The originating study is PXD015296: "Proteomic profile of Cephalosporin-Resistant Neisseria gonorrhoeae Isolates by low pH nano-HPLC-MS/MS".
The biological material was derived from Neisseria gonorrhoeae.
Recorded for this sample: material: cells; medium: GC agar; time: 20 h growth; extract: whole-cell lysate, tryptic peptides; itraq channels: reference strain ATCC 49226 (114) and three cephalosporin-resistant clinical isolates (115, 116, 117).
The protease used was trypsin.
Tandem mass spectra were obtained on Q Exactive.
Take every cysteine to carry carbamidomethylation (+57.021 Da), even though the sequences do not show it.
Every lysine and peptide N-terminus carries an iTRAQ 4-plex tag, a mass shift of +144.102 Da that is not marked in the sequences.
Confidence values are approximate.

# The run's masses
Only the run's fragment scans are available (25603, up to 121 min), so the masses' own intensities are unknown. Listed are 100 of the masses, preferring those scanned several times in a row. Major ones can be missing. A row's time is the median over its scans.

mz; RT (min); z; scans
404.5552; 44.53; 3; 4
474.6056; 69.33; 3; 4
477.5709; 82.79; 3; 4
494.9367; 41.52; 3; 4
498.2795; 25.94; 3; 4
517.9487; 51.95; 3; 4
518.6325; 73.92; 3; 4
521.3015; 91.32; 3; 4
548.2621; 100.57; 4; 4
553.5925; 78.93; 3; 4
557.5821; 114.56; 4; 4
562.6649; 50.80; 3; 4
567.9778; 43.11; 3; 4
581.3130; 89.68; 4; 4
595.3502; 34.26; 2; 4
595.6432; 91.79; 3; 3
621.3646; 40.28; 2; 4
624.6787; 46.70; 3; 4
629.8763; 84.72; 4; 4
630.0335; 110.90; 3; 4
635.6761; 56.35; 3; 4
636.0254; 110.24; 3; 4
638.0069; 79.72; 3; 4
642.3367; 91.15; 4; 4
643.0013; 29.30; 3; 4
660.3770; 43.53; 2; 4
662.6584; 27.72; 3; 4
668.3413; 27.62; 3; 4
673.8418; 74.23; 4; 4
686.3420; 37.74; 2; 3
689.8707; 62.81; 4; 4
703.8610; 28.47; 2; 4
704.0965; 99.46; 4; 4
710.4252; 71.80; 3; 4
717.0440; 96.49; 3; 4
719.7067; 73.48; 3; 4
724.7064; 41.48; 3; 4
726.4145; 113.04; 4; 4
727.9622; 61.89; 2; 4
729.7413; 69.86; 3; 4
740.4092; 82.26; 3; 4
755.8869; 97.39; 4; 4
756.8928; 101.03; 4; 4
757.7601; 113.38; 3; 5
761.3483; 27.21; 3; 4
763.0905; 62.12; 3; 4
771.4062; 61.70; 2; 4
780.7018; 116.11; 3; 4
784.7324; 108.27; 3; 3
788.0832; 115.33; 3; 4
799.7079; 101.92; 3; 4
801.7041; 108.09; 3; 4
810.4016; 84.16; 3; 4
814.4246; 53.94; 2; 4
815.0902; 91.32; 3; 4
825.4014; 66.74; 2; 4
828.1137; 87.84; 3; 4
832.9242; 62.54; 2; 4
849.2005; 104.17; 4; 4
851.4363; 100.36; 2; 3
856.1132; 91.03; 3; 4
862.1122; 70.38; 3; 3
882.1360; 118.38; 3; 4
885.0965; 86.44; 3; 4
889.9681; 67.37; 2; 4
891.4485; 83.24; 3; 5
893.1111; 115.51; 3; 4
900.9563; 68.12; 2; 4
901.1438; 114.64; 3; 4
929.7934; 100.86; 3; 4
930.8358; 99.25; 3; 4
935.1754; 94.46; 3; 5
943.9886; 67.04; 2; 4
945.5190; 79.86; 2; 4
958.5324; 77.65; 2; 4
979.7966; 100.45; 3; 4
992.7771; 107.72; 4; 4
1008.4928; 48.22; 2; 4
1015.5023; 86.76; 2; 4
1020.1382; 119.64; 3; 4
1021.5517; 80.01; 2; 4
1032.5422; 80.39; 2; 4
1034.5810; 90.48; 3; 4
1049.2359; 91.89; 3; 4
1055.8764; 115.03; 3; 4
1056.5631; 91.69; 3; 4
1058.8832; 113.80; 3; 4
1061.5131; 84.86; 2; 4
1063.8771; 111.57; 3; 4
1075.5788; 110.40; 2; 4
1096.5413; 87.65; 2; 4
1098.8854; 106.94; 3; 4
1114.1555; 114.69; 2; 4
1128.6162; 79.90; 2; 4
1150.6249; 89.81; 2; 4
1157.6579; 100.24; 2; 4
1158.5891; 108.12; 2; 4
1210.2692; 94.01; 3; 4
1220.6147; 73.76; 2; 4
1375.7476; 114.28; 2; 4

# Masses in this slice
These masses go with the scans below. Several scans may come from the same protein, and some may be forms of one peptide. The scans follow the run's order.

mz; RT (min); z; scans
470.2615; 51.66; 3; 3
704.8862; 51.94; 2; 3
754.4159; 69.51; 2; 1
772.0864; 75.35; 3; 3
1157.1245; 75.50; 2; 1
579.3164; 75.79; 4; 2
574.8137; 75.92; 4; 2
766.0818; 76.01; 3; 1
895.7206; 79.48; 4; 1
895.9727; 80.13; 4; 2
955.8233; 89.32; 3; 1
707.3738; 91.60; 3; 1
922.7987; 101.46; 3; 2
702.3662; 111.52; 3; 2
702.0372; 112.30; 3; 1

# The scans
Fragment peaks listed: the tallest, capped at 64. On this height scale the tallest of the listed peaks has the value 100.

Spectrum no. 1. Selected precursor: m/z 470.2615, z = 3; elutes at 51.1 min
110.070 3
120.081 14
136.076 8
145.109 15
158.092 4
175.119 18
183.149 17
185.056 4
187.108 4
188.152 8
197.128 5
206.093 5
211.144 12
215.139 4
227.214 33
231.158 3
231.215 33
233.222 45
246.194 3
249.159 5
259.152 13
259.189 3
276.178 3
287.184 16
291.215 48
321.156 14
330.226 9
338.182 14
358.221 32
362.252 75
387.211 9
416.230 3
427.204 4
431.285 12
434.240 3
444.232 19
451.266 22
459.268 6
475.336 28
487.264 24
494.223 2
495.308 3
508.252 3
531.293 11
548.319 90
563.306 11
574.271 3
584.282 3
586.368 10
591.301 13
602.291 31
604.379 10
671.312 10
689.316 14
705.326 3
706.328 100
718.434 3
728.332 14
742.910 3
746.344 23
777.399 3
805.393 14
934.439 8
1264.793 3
What each peak is:
- 291.215: y1 +K
- 362.252: y2 +A
- 475.336: y3 +I
- 604.379: y4 +E
- 259.152: b1 +N
- 387.211: b2 +Q
- 444.232: b3 +G
- 591.301: b4 +F
- 706.328: b5 +D
- 805.393: b6 +V
- 934.439: b7 +E
- 586.368: y4-H2O
- 427.204: b3-NH3
- 574.271: b4-NH3
- 231.158: a1
- 563.306: a4
- 777.399: a6
- 120.081: F immonium
- 145.109: intact tag
Sequence: NQGFDVEIAK
Confidence: very strong, 99%
From: ABC transporter periplasmic binding protein, amino acid (artJ_2, A0A378W3N2)
Probably mixed in: AAAEDSGLPLYR (3+), giving y1 175.119, b2 287.184, y2 338.182, b3 358.221, y3 451.266, b4 487.264, y4 548.319, b5 602.291, b7 746.344

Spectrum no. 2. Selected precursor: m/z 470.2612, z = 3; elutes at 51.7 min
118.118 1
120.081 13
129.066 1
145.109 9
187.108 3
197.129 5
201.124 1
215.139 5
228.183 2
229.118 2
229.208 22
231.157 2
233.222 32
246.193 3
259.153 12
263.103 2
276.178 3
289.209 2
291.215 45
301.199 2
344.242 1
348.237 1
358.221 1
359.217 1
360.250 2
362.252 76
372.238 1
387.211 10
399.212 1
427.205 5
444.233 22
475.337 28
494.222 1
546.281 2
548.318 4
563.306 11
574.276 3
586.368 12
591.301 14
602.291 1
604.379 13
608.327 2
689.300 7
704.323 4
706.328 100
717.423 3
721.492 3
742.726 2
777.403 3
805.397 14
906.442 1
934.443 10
Same precursor as scan 1. Shared peaks include scan 1's b4, b5, b6, b7, y1, y2, y3 and y4.
What each peak is:
- 291.215: y1 +K
- 362.252: y2 +A
- 475.337: y3 +I
- 604.379: y4 +E
- 259.153: b1 +N
- 387.211: b2 +Q
- 444.233: b3 +G
- 591.301: b4 +F
- 706.328: b5 +D
- 805.397: b6 +V
- 934.443: b7 +E
- 344.242: y2-H2O
- 586.368: y4-H2O
- 427.205: b3-NH3
- 574.276: b4-NH3
- 689.300: b5-NH3
- 231.157: a1
- 359.217: a2
- 563.306: a4
- 777.403: a6
- 906.442: a7
- 201.124: int(VE-CO)
- 229.118: int(VE)
- 263.103: int(FD)
- 120.081: F immonium
- 145.109: intact tag
Sequence: NQGFDVEIAK
Confidence: very strong, 99%
From: ABC transporter periplasmic binding protein, amino acid (artJ_2, A0A378W3N2)

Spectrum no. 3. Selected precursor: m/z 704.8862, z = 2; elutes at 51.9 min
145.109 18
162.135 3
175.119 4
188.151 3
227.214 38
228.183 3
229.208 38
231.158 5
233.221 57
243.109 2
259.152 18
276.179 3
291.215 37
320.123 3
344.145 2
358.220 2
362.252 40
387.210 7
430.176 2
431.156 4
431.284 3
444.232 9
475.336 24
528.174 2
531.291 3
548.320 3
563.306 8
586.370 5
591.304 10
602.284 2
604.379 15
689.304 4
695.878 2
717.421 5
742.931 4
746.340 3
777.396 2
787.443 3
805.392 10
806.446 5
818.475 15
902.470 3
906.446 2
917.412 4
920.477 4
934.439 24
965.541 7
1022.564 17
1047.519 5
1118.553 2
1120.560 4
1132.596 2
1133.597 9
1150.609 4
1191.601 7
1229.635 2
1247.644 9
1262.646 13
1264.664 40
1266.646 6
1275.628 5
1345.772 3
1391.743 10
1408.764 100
Same neutral mass as scan 2, in a different charge state and at about the same time. Shared peaks include scan 2's b3, b4, b6, b7, y1, y2, y3 and y4.
What each peak is:
- 291.215: y1 +K
- 362.252: y2 +A
- 475.336: y3 +I
- 604.379: y4 +E
- 818.475: y6 +DV
- 965.541: y7 +F
- 1022.564: y8 +G
- 259.152: b1 +N
- 387.210: b2 +Q
- 444.232: b3 +G
- 591.304: b4 +F
- 805.392: b6 +DV
- 934.439: b7 +E
- 1047.519: b8 +I
- 1118.553: b9 +A
- 586.370: y4-H2O
- 1133.597: y9-NH3
- 689.304: b5-NH3
- 917.412: b7-NH3
- 231.158: a1
- 563.306: a4
- 777.396: a6
- 906.446: a7
- 695.878: p-H2O++
- 1408.764: p
- 320.123: int(GFD)
- 344.145: int(DVE)
- 145.109: intact tag
Sequence: NQGFDVEIAK
Confidence: very strong, 99%
From: ABC transporter periplasmic binding protein, amino acid (artJ_2, A0A378W3N2)

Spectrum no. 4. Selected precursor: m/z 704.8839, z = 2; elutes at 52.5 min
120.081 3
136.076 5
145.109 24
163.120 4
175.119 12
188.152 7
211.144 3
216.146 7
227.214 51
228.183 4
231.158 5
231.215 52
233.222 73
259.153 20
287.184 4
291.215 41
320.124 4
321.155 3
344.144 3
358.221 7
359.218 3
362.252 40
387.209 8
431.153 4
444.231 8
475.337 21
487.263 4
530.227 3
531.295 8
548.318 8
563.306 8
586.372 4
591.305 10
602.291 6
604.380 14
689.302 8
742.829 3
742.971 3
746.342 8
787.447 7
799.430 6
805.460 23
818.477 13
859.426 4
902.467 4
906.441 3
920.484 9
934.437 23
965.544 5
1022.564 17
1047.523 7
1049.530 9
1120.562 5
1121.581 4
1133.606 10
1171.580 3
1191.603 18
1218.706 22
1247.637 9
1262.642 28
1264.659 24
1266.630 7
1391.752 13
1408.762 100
The same precursor as scan 3. Recurring here: scan 3's b8, y1, y2, y3, y4, y6, y7 and y8.
What each peak is:
- 291.215: y1 +K
- 362.252: y2 +A
- 475.337: y3 +I
- 604.380: y4 +E
- 818.477: y6 +DV
- 965.544: y7 +F
- 1022.564: y8 +G
- 259.153: b1 +N
- 387.209: b2 +Q
- 444.231: b3 +G
- 591.305: b4 +F
- 934.437: b7 +DVE
- 1047.523: b8 +I
- 586.372: y4-H2O
- 1133.606: y9-NH3
- 689.302: b5-NH3
- 231.158: a1
- 359.218: a2
- 563.306: a4
- 906.441: a7
- 1408.762: p
- 320.124: int(GFD)
- 344.144: int(DVE)
- 120.081: F immonium
- 145.109: intact tag
Sequence: NQGFDVEIAK
Confidence: strong, 90%
From: ABC transporter periplasmic binding protein, amino acid (artJ_2, A0A378W3N2)

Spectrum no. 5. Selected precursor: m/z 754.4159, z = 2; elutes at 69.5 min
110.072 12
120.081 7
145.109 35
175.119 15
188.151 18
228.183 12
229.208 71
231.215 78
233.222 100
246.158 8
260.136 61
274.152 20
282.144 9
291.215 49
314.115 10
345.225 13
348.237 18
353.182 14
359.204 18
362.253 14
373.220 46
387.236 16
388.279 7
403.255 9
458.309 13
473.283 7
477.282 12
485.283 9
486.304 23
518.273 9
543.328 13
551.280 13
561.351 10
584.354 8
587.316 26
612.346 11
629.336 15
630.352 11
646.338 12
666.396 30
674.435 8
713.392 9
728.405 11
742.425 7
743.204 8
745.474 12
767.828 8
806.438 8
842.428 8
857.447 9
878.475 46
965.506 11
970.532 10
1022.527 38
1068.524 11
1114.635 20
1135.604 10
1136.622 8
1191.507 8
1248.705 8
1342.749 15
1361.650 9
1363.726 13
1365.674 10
What each peak is:
- 666.396: y4
- 878.475: y6 +PD
- 965.506: y7 +S
- 1022.527: y8 +G
- 1135.604: y9 +L
- 1248.705: y10 +L
- 260.136: b1 +D
- 373.220: b2 +L
- 486.304: b3 +L
- 543.328: b4 +G
- 630.352: b5 +S
- 842.428: b7 +PD
- 1114.635: b8 +K
- 1342.749: b10 +VE
- 612.346: b5-H2O
- 345.225: a2
- 458.309: a3
- 485.283: int(PDK)
- 584.354: int(PDKV)
- 713.392: int(PDKVE)
- 120.081: F immonium
- 145.109: intact tag
Sequence: DLLGSPDKVEF
Confidence: very strong, 99%
From: ABC transporter periplasmic binding protein, amino acid (artJ_2, A0A378W3N2)

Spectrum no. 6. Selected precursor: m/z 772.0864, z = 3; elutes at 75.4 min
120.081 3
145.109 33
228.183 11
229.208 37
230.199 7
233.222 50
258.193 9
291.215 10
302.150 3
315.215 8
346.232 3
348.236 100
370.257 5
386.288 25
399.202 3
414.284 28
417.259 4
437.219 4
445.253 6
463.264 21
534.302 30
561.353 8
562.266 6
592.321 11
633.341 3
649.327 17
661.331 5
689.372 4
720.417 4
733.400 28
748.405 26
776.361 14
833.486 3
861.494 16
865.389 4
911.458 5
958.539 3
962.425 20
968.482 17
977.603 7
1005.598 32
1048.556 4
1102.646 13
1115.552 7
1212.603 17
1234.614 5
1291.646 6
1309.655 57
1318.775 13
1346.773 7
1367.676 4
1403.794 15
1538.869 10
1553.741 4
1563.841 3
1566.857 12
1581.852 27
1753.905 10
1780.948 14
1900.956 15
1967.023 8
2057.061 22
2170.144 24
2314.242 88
What each peak is:
- 291.215: y1 +K
- 348.236: y2 +G
- 463.264: y3 +N(deam)
- 534.302: y4 +A
- 649.327: y5 +D
- 911.458: y7 +YV
- 968.482: y8 +G
- 1115.552: y9 +F
- 1212.603: y10 +P
- 1309.655: y11 +P
- 1581.852: y12 +K
- 1753.905: y14 +GD
- 1900.956: y15 +F
- 2057.061: y17 +GV
- 258.193: b1 +I
- 315.215: b2 +G
- 414.284: b3 +V
- 561.353: b4 +F
- 733.400: b6 +GD
- 1005.598: b7 +K
- 1102.646: b8 +P
- 1346.773: b10 +PF
- 1403.794: b11 +G
- 1566.857: b12 +Y
- 1780.948: b14 +VD
- 1967.023: b16 +AN(deam)
- 445.253: y3-H2O
- 1291.646: y11-H2O
- 1563.841: y12-H2O
- 230.199: a1
- 386.288: a3
- 977.603: a7
- 1318.775: a10
- 1538.869: a12
- 2314.242: p
- 302.150: int(PFG)
- 370.257: int(KP)
- 399.202: int(PPFG)
- 562.266: int(PPFGY)
- 592.321: int(FGDK)
- 661.331: int(PPFGYV)
- 120.081: F immonium
- 145.109: intact tag
Sequence: IGVFGDKPPFGYVDAN(deam)GK
Confidence: very strong, 99%
From: ABC transporter periplasmic binding protein, amino acid (artJ_2, A0A378W3N2)

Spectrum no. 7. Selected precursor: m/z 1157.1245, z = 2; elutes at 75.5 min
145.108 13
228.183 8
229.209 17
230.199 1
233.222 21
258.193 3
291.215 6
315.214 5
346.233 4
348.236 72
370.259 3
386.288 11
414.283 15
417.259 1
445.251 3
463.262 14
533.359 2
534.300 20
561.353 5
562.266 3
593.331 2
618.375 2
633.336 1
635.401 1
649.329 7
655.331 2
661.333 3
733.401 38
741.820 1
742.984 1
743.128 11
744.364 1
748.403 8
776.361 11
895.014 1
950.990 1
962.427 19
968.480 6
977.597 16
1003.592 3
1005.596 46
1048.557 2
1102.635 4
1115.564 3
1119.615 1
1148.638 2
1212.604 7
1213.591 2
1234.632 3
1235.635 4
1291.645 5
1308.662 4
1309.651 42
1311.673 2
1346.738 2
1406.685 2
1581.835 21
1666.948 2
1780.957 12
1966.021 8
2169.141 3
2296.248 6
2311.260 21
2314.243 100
Against scan 6, the neutral mass is about 1.00 Da lighter. Recurring here: scan 6's b3, b4, b6, b7, b8, b14, y1 and y2. Moved by the same mass: scan 6's b16 to 1966.021, y11 to 1308.662.
What each peak is:
- 291.215: y1 +K
- 348.236: y2 +G
- 1308.662: y11
- 258.193: b1 +I
- 315.214: b2 +G
- 414.283: b3 +V
- 561.353: b4 +F
- 618.375: b5 +G
- 733.401: b6 +D
- 1005.596: b7 +K
- 1102.635: b8 +P
- 1780.957: b14
- 1966.021: b16 +AN
- 445.251: y3-NH3
- 1291.645: y11-NH3
- 230.199: a1
- 386.288: a3
- 533.359: a4
- 977.597: a7
- 562.266: int(PPFGY)
- 661.333: int(PPFGYV)
- 145.108: intact tag
Sequence: IGVFGDKPPFGYVDANGK
Confidence: strong, 90%
From: ABC transporter periplasmic binding protein, amino acid (artJ_2, A0A378W3N2)

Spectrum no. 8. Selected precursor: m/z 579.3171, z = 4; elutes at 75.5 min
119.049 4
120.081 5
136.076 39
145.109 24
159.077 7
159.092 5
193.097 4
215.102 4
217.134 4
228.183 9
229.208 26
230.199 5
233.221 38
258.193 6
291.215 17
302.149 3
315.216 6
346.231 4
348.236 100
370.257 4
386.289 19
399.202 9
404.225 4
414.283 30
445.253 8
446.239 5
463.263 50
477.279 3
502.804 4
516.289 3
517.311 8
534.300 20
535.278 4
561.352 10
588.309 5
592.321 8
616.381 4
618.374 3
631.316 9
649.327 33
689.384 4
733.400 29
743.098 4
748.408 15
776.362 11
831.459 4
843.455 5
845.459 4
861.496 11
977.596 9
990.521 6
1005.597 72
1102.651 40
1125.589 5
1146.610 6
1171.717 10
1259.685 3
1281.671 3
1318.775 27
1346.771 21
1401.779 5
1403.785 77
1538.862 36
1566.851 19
The same neutral mass as scan 6, at another charge and at about the same time. Shared peaks include scan 6's b10, b11, b12, y1, y2, y3, y4 and y5.
What each peak is:
- 291.215: y1 +K
- 348.236: y2 +G
- 463.263: y3 +N(deam)
- 534.300: y4 +A
- 649.327: y5 +D
- 258.193: b1 +I
- 315.216: b2 +G
- 414.283: b3 +V
- 561.352: b4 +F
- 618.374: b5 +G
- 733.400: b6 +D
- 1005.597: b7 +K
- 1102.651: b8 +P
- 1346.771: b10 +PF
- 1403.785: b11 +G
- 1566.851: b12 +Y
- 445.253: y3-H2O
- 446.239: y3-NH3
- 516.289: y4-H2O
- 631.316: y5-H2O
- 230.199: a1
- 386.289: a3
- 977.596: a7
- 1318.775: a10
- 1538.862: a12
- 215.102: int(VD)
- 302.149: int(PFG)
- 370.257: int(KP)
- 399.202: int(PPFG)
- 592.321: int(FGDK)
- 120.081: F immonium
- 136.076: Y immonium
- 145.109: intact tag
Sequence: IGVFGDKPPFGYVDAN(deam)GK
Confidence: very strong, 99%
From: ABC transporter periplasmic binding protein, amino acid (artJ_2, A0A378W3N2)

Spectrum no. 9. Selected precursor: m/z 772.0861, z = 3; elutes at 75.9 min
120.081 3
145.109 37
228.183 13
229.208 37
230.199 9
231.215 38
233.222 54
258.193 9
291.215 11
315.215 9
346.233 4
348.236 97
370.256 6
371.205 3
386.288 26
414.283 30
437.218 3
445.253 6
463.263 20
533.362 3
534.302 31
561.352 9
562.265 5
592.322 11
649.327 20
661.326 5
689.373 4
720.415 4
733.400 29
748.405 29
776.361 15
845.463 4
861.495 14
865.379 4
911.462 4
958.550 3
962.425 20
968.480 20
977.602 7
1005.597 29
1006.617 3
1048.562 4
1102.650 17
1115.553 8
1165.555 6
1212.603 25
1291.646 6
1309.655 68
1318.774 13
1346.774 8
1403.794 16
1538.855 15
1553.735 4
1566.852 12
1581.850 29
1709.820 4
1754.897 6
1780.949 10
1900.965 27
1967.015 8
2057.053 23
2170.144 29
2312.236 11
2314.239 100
Same precursor as scan 6. Shared peaks include scan 6's y7, y8, y9, y10, y11, y12, y15 and y17.
What each peak is:
- 291.215: y1 +K
- 348.236: y2 +G
- 463.263: y3 +N(deam)
- 534.302: y4 +A
- 649.327: y5 +D
- 911.462: y7 +YV
- 968.480: y8 +G
- 1115.553: y9 +F
- 1212.603: y10 +P
- 1309.655: y11 +P
- 1581.850: y12 +K
- 1900.965: y15 +FGD
- 2057.053: y17 +GV
- 258.193: b1 +I
- 315.215: b2 +G
- 414.283: b3 +V
- 561.352: b4 +F
- 733.400: b6 +GD
- 1005.597: b7 +K
- 1102.650: b8 +P
- 1346.774: b10 +PF
- 1403.794: b11 +G
- 1566.852: b12 +Y
- 1780.949: b14 +VD
- 1967.015: b16 +AN(deam)
- 445.253: y3-H2O
- 1291.646: y11-H2O
- 230.199: a1
- 386.288: a3
- 977.602: a7
- 1318.774: a10
- 1538.855: a12
- 2314.239: p
- 370.256: int(KP)
- 562.265: int(PPFGY)
- 592.322: int(FGDK)
- 120.081: F immonium
- 145.109: intact tag
Sequence: IGVFGDKPPFGYVDAN(deam)GK
Confidence: very strong, 99%
From: ABC transporter periplasmic binding protein, amino acid (artJ_2, A0A378W3N2)

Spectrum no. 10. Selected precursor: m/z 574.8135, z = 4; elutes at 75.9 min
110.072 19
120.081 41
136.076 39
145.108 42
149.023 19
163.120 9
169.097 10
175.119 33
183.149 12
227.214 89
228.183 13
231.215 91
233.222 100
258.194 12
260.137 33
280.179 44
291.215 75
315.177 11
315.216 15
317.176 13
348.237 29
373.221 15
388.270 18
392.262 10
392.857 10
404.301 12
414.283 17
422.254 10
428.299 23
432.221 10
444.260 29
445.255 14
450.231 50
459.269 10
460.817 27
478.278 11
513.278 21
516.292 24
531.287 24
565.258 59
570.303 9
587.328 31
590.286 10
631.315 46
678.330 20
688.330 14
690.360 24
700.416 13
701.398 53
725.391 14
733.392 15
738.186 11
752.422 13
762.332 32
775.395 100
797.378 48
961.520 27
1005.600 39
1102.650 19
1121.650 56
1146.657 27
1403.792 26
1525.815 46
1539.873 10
Compared with scan 7, the neutral mass is about 17.01 Da lighter. Shared peaks include that scan's b1, b2, b3, b6, b7, b8, y1 and y2.
What each peak is:
- 291.215: y1 +K
- 348.237: y2 +G
- 445.255: y3 +N(-nh3)
- 516.292: y4 +A
- 631.315: y5 +D
- 258.194: b1 +I
- 315.216: b2 +G
- 414.283: b3 +V
- 733.392: b6 +FGD
- 1005.600: b7 +K
- 1102.650: b8 +P
- 1403.792: b11 +PFG
- 120.081: F immonium
- 136.076: Y immonium
- 145.108: intact tag
Sequence: IGVFGDKPPFGYVDAN(-nh3)GK
Confidence: moderate, 75%
From: ABC transporter periplasmic binding protein, amino acid (artJ_2, A0A378W3N2), if the peptide is right

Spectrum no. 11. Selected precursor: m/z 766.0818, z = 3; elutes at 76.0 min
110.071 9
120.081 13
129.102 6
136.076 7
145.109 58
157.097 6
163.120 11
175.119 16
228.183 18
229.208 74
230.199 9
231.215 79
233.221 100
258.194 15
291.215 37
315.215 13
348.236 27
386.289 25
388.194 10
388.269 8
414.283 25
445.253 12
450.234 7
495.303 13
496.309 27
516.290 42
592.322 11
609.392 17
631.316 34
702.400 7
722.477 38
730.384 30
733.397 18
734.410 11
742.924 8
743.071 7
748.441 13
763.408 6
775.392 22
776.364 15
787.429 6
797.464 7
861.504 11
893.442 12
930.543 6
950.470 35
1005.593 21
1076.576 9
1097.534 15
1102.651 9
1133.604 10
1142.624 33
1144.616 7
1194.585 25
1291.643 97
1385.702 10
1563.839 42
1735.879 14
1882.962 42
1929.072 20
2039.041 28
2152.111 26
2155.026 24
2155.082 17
Against scan 7, the neutral mass is about 17.01 Da lighter. Recurring here: scan 7's b1, b2, b3, b6, b7, b8, y1 and y2. Moved by the same mass: scan 7's y11 to 1291.643.
What each peak is:
- 291.215: y1 +K
- 348.236: y2 +G
- 445.253: y3 +N(-nh3)
- 516.290: y4 +A
- 631.316: y5 +D
- 730.384: y6 +V
- 893.442: y7 +Y
- 950.470: y8 +G
- 1097.534: y9 +F
- 1194.585: y10 +P
- 1291.643: y11 +P
- 1563.839: y12 +K
- 1735.879: y14 +GD
- 1882.962: y15 +F
- 2039.041: y17 +GV
- 258.194: b1 +I
- 315.215: b2 +G
- 414.283: b3 +V
- 733.397: b6 +FGD
- 1005.593: b7 +K
- 1102.651: b8 +P
- 702.400: b11++ +PFG
- 230.199: a1
- 386.289: a3
- 129.102: int(GV-CO)
- 157.097: int(GV)
- 592.322: int(FGDK)
- 120.081: F immonium
- 136.076: Y immonium
- 145.109: intact tag
Sequence: IGVFGDKPPFGYVDAN(-nh3)GK
Confidence: moderate, 75%
From: ABC transporter periplasmic binding protein, amino acid (artJ_2, A0A378W3N2), if the peptide is right

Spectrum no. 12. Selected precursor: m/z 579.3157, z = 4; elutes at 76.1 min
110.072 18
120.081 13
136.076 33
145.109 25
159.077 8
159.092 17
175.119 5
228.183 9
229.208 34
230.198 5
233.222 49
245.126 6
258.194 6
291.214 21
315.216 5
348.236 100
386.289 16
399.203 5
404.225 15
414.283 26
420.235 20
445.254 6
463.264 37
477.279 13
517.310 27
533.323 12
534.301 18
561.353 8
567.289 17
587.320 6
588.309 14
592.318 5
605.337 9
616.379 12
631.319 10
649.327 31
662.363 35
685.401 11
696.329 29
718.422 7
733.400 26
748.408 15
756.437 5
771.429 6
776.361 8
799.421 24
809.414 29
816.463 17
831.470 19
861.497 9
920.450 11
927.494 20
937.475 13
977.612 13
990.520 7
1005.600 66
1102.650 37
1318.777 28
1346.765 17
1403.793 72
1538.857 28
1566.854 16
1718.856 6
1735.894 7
The same neutral mass as scan 9, in a different charge state and at about the same time. The peaks in common include scan 9's b10, b11, b12, y1, y2, y3, y4 and y5.
What each peak is:
- 291.214: y1 +K
- 348.236: y2 +G
- 463.264: y3 +N(deam)
- 534.301: y4 +A
- 649.327: y5 +D
- 258.194: b1 +I
- 315.216: b2 +G
- 414.283: b3 +V
- 561.353: b4 +F
- 733.400: b6 +GD
- 1005.600: b7 +K
- 1102.650: b8 +P
- 1346.765: b10 +PF
- 1403.793: b11 +G
- 1566.854: b12 +Y
- 445.254: y3-H2O
- 631.319: y5-H2O
- 1735.894: y14-H2O
- 230.198: a1
- 386.289: a3
- 1318.777: a10
- 1538.857: a12
- 399.203: int(PPFG)
- 592.318: int(FGDK)
- 120.081: F immonium
- 136.076: Y immonium
- 145.109: intact tag
Sequence: IGVFGDKPPFGYVDAN(deam)GK
Confidence: very strong, 99%
From: ABC transporter periplasmic binding protein, amino acid (artJ_2, A0A378W3N2)

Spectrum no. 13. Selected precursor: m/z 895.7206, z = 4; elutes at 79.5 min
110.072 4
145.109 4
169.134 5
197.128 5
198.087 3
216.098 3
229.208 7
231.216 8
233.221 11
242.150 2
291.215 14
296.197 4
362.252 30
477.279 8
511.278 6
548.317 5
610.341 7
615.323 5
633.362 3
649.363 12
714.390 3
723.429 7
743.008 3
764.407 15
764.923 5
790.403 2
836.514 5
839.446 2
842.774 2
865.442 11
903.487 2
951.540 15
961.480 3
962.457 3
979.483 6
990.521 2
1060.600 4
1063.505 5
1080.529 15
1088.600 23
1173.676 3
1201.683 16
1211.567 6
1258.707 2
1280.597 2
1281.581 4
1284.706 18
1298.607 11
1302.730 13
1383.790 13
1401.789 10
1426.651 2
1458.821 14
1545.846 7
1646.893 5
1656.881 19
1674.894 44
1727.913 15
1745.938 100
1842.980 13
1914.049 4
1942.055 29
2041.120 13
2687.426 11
What each peak is:
- 291.215: y1 +K
- 362.252: y2 +A
- 477.279: y3 +D
- 548.317: y4 +A
- 649.363: y5 +T
- 865.442: y7 +TD
- 979.483: y8 +N
- 1080.529: y9 +T
- 1211.567: y10 +M
- 1298.607: y11 +S
- 1426.651: y12 +Q
- 511.278: b3 +THQ
- 610.341: b4 +V
- 723.429: b5 +L
- 836.514: b6 +I
- 951.540: b7 +D
- 1088.600: b8 +H
- 1201.683: b9 +I
- 1302.730: b10 +T
- 1401.789: b11 +V
- 1458.821: b12 +G
- 1545.846: b13 +S
- 1674.894: b14 +E
- 1745.938: b15 +A
- 1842.980: b16 +P
- 1942.055: b17 +V
- 2041.120: b18 +V
- 961.480: y8-H2O
- 962.457: y8-NH3
- 1063.505: y9-NH3
- 1280.597: y11-H2O
- 1281.581: y11-NH3
- 1284.706: b10-H2O
- 1383.790: b11-H2O
- 764.923: b13-NH3++
- 1656.881: b14-H2O
- 1727.913: b15-H2O
- 1060.600: a8
- 1646.893: a14
- 1914.049: a17
- 169.134: int(PV-CO)
- 197.128: int(PV)
- 198.087: int(QS-H2O)
- 216.098: int(QS)
- 242.150: int(IQ)
- 296.197: int(PVV)
- 110.072: H immonium
- 145.109: intact tag
Sequence: THQVLIDHITVGSEAPVVIQSMTNTDTADAK
Confidence: very strong, 99%
From: 4-hydroxy-3-methylbut-2-en-1-yl diphosphate synthase (flavodoxin) (ispG, Q5F913)

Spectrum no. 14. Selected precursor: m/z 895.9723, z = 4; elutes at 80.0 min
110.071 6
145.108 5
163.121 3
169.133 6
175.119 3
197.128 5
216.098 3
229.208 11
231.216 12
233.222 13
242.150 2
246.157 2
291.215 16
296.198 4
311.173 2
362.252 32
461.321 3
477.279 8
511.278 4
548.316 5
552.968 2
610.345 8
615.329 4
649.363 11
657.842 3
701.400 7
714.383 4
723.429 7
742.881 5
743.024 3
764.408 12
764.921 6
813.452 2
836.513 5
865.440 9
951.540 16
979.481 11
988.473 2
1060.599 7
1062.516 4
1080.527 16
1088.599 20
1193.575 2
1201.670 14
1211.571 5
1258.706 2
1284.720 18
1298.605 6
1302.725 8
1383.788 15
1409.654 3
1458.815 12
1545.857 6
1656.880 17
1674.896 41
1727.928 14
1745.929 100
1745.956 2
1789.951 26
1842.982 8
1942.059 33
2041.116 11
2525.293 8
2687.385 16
What each peak is:
- 291.215: y1 +K
- 362.252: y2 +A
- 477.279: y3 +D
- 548.316: y4 +A
- 649.363: y5 +T
- 865.440: y7 +TD
- 979.481: y8 +N
- 1080.527: y9 +T
- 1211.571: y10 +M
- 1298.605: y11 +S
- 246.157: b1 +T
- 511.278: b3 +HQ
- 610.345: b4 +V
- 723.429: b5 +L
- 836.513: b6 +I
- 951.540: b7 +D
- 1088.599: b8 +H
- 1201.670: b9 +I
- 1302.725: b10 +T
- 701.400: b11++ +V
- 1458.815: b12 +G
- 1545.857: b13 +S
- 1674.896: b14 +E
- 1745.929: b15 +A
- 1842.982: b16 +P
- 1942.059: b17 +V
- 2041.116: b18 +V
- 1062.516: y9-H2O
- 1193.575: y10-H2O
- 1284.720: b10-H2O
- 1383.788: b11-H2O
- 764.921: b13-NH3++
- 1656.880: b14-H2O
- 1727.928: b15-H2O
- 1060.599: a8
- 169.133: int(PV-CO)
- 197.128: int(PV)
- 216.098: int(QS)
- 242.150: int(IQ)
- 296.198: int(PVV)
- 110.071: H immonium
- 145.108: intact tag
Sequence: THQVLIDHITVGSEAPVVIQSMTNTDTADAK isolated at M+1
Confidence: very strong, 98%
From: 4-hydroxy-3-methylbut-2-en-1-yl diphosphate synthase (flavodoxin) (ispG, Q5F913)

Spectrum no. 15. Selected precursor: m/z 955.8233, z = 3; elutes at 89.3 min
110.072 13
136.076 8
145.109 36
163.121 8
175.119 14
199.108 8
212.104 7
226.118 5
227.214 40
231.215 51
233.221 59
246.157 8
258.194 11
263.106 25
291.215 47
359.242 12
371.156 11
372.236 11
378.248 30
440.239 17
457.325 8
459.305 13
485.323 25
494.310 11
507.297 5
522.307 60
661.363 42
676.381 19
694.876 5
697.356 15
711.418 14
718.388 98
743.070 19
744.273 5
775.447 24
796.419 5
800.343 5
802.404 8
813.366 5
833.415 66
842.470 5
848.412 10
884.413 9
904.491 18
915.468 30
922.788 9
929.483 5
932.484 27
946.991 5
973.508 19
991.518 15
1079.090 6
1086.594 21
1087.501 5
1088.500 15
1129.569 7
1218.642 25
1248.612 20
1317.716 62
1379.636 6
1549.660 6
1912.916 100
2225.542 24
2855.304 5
What each peak is:
- 291.215: y1 +K
- 378.248: y2 +S
- 507.297: y3 +E
- 661.363: y5 +PG
- 718.388: y6 +G
- 246.157: b1 +T
- 359.242: b2 +L
- 522.307: b3 +Y
- 676.381: b5 +PG
- 775.447: b6 +V
- 904.491: b7 +E
- 991.518: b8 +S
- 1218.642: b10 +LN
- 1317.716: b11 +V
- 929.483: y17-NH3++
- 973.508: b8-H2O
- 1086.594: b9-H2O
- 494.310: a3
- 212.104: int(GPG)
- 371.156: int(PGES)
- 136.076: Y immonium
- 145.109: intact tag
Sequence: TLYPGVESLNVAVMGCVVNGPGESK
Confidence: strong, 90%
From: 4-hydroxy-3-methylbut-2-en-1-yl diphosphate synthase (flavodoxin) (ispG, Q5F913)

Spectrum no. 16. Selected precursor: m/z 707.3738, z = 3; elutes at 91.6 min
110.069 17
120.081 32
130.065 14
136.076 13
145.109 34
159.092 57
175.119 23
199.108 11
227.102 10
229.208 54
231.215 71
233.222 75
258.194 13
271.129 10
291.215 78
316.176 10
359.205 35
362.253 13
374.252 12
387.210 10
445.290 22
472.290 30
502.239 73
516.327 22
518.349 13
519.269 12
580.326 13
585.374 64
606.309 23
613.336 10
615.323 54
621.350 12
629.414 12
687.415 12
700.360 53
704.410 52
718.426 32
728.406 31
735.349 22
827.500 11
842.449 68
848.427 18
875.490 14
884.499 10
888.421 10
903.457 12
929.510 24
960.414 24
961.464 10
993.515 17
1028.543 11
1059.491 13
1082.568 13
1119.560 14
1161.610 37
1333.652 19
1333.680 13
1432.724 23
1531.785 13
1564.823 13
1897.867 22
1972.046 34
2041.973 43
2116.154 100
What each peak is:
- 291.215: y1 +K
- 580.326: y4 +AAM(ox)
- 993.515: y8
- 316.176: b2 +GN
- 387.210: b3 +A
- 502.239: b4 +D
- 615.323: b5 +L
- 728.406: b6 +L
- 842.449: b7 +N
- 374.252: y2-CH4SO
- 445.290: y3-CH4SO
- 516.327: y4-CH4SO
- 629.414: y5-CH4SO
- 159.092: W immonium
- 145.109: intact tag
Sequence: GNADLLNWVNGEIAAM(ox)K
Confidence: very strong, 98%
From: ABC transporter periplasmic binding protein, amino acid (artJ_2, A0A378W3N2)

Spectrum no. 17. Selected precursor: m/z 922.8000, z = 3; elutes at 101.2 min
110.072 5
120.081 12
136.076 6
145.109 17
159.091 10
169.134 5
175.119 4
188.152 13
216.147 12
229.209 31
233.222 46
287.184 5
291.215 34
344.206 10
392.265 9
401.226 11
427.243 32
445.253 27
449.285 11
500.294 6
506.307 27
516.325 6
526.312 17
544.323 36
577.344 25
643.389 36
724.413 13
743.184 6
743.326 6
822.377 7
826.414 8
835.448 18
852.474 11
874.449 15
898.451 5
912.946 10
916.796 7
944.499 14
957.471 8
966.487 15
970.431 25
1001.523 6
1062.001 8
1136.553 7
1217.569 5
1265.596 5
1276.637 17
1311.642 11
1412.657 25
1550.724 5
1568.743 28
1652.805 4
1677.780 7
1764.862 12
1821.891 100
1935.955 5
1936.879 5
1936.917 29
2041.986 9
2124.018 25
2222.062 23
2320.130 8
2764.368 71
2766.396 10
What each peak is: nothing assigned
Sequence: unassigned

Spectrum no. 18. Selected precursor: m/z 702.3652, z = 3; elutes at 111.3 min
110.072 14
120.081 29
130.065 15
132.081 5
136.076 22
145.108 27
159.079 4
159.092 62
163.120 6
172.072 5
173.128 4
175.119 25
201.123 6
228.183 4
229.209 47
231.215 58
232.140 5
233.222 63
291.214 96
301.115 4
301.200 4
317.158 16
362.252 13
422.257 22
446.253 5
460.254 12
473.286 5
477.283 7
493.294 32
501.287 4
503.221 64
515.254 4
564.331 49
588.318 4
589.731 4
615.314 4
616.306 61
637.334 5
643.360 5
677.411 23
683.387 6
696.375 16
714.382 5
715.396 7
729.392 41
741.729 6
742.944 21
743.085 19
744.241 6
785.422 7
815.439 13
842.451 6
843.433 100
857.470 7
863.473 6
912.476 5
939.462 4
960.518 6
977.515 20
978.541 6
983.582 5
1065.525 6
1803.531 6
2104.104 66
What each peak is:
- 291.214: y1 +K
- 422.257: y2 +M
- 493.294: y3 +A
- 564.331: y4 +A
- 677.411: y5 +I
- 863.473: y7 +GE
- 977.515: y8 +N
- 317.158: b2 +GN(deam)
- 503.221: b4 +AD
- 616.306: b5 +L
- 729.392: b6 +L
- 843.433: b7 +N
- 815.439: a7
- 696.375: p-H2O+++
- 172.072: int(NG)
- 301.115: int(NGE)
- 159.092: W immonium
- 145.108: intact tag
Sequence: GN(deam)ADLLNWVNGEIAAMK
Confidence: very strong, 98%
From: ABC transporter periplasmic binding protein, amino acid (artJ_2, A0A378W3N2)

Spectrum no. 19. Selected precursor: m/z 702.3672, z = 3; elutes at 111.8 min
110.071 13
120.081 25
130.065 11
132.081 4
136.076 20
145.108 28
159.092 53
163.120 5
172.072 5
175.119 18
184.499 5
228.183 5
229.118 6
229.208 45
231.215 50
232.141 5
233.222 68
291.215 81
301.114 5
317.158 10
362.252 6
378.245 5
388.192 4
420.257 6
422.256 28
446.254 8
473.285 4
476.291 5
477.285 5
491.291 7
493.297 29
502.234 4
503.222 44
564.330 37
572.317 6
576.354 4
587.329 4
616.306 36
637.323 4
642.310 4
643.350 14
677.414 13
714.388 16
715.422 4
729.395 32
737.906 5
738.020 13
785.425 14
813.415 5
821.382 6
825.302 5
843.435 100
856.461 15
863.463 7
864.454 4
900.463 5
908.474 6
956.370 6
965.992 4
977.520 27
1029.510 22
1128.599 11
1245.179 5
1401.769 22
Same precursor as scan 18. The peaks in common include that scan's b6, b7, y1, y2, y3, y4, y5 and y8.
What each peak is:
- 291.215: y1 +K
- 422.256: y2 +M
- 493.297: y3 +A
- 564.330: y4 +A
- 677.414: y5 +I
- 977.520: y8 +NGE
- 317.158: b2 +GN(deam)
- 388.192: b3 +A
- 503.222: b4 +D
- 616.306: b5 +L
- 729.395: b6 +L
- 843.435: b7 +N
- 1029.510: b8 +W
- 172.072: int(NG)
- 229.118: int(DL)
- 301.114: int(NGE)
- 159.092: W immonium
- 145.108: intact tag
Sequence: GN(deam)ADLLNWVNGEIAAMK
Confidence: very strong, 98%
From: ABC transporter periplasmic binding protein, amino acid (artJ_2, A0A378W3N2)

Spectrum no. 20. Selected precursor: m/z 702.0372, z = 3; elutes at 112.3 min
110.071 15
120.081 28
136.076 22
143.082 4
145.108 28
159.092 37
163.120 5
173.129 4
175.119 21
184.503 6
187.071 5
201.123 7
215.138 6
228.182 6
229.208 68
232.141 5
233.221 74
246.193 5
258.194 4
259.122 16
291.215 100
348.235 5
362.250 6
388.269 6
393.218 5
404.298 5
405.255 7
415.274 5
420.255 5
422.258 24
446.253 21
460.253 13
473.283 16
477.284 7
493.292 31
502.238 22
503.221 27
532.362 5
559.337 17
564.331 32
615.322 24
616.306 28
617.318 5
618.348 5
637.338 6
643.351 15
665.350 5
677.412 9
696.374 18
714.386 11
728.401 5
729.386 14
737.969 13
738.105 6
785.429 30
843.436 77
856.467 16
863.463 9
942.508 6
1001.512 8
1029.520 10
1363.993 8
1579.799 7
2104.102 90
Relative to scan 18, this peptide measures about 0.98 Da lighter. Shared peaks include scan 18's y1, y2, y3, y4 and y5. Shifted by that mass: that scan's b4 to 502.238, b5 to 615.322, b6 to 728.401.
What each peak is:
- 291.215: y1 +K
- 422.258: y2 +M
- 493.292: y3 +A
- 564.331: y4 +A
- 677.412: y5 +I
- 502.238: b4
- 615.322: b5 +L
- 728.401: b6 +L
- 696.374: p-NH3+++
- 2104.102: p
- 159.092: W immonium
- 145.108: intact tag
Sequence: GNADLLNWVNGEIAAMK
Confidence: strong, 90%
From: ABC transporter periplasmic binding protein, amino acid (artJ_2, A0A378W3N2)

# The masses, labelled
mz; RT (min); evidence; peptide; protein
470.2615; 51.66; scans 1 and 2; NQGFDVEIAK; ABC transporter periplasmic binding protein, amino acid (A0A378W3N2)
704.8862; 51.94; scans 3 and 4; NQGFDVEIAK; ABC transporter periplasmic binding protein, amino acid (A0A378W3N2)
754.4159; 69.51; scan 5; DLLGSPDKVEF; ABC transporter periplasmic binding protein, amino acid (A0A378W3N2)
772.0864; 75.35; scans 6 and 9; IGVFGDKPPFGYVDAN(deam)GK; ABC transporter periplasmic binding protein, amino acid (A0A378W3N2)
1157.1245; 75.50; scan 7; IGVFGDKPPFGYVDANGK; ABC transporter periplasmic binding protein, amino acid (A0A378W3N2)
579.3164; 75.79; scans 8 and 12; IGVFGDKPPFGYVDAN(deam)GK; ABC transporter periplasmic binding protein, amino acid (A0A378W3N2)
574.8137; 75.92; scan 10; IGVFGDKPPFGYVDAN(-nh3)GK (uncertain); ABC transporter periplasmic binding protein, amino acid (A0A378W3N2), if the peptide is right
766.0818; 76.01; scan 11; IGVFGDKPPFGYVDAN(-nh3)GK (uncertain); ABC transporter periplasmic binding protein, amino acid (A0A378W3N2), if the peptide is right
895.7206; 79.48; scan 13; THQVLIDHITVGSEAPVVIQSMTNTDTADAK; ispG
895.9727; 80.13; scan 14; THQVLIDHITVGSEAPVVIQSMTNTDTADAK isolated at M+1; ispG
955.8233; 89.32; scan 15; TLYPGVESLNVAVMGCVVNGPGESK; ispG
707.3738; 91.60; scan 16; GNADLLNWVNGEIAAM(ox)K; ABC transporter periplasmic binding protein, amino acid (A0A378W3N2)
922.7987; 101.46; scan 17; unknown; -
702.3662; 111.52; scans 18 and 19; GN(deam)ADLLNWVNGEIAAMK; ABC transporter periplasmic binding protein, amino acid (A0A378W3N2)
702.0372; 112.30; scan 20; GNADLLNWVNGEIAAMK; ABC transporter periplasmic binding protein, amino acid (A0A378W3N2)

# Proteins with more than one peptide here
- Scans 1, 2, 3, 4, 5, 6, 7, 8, 9, 12, 16, 18, 19 and 20: 4 peptides of ABC transporter periplasmic binding protein, amino acid (artJ_2, A0A378W3N2). These scans cover residues 73-100, 105-115 and 260-276 of its 308 residues. Scans 10 and 11 may belong here too.
- Scans 13, 14 and 15: 2 peptides of 4-hydroxy-3-methylbut-2-en-1-yl diphosphate synthase (flavodoxin) (ispG, Q5F913). These scans cover residues 9-39 and 329-353 of its 421 residues.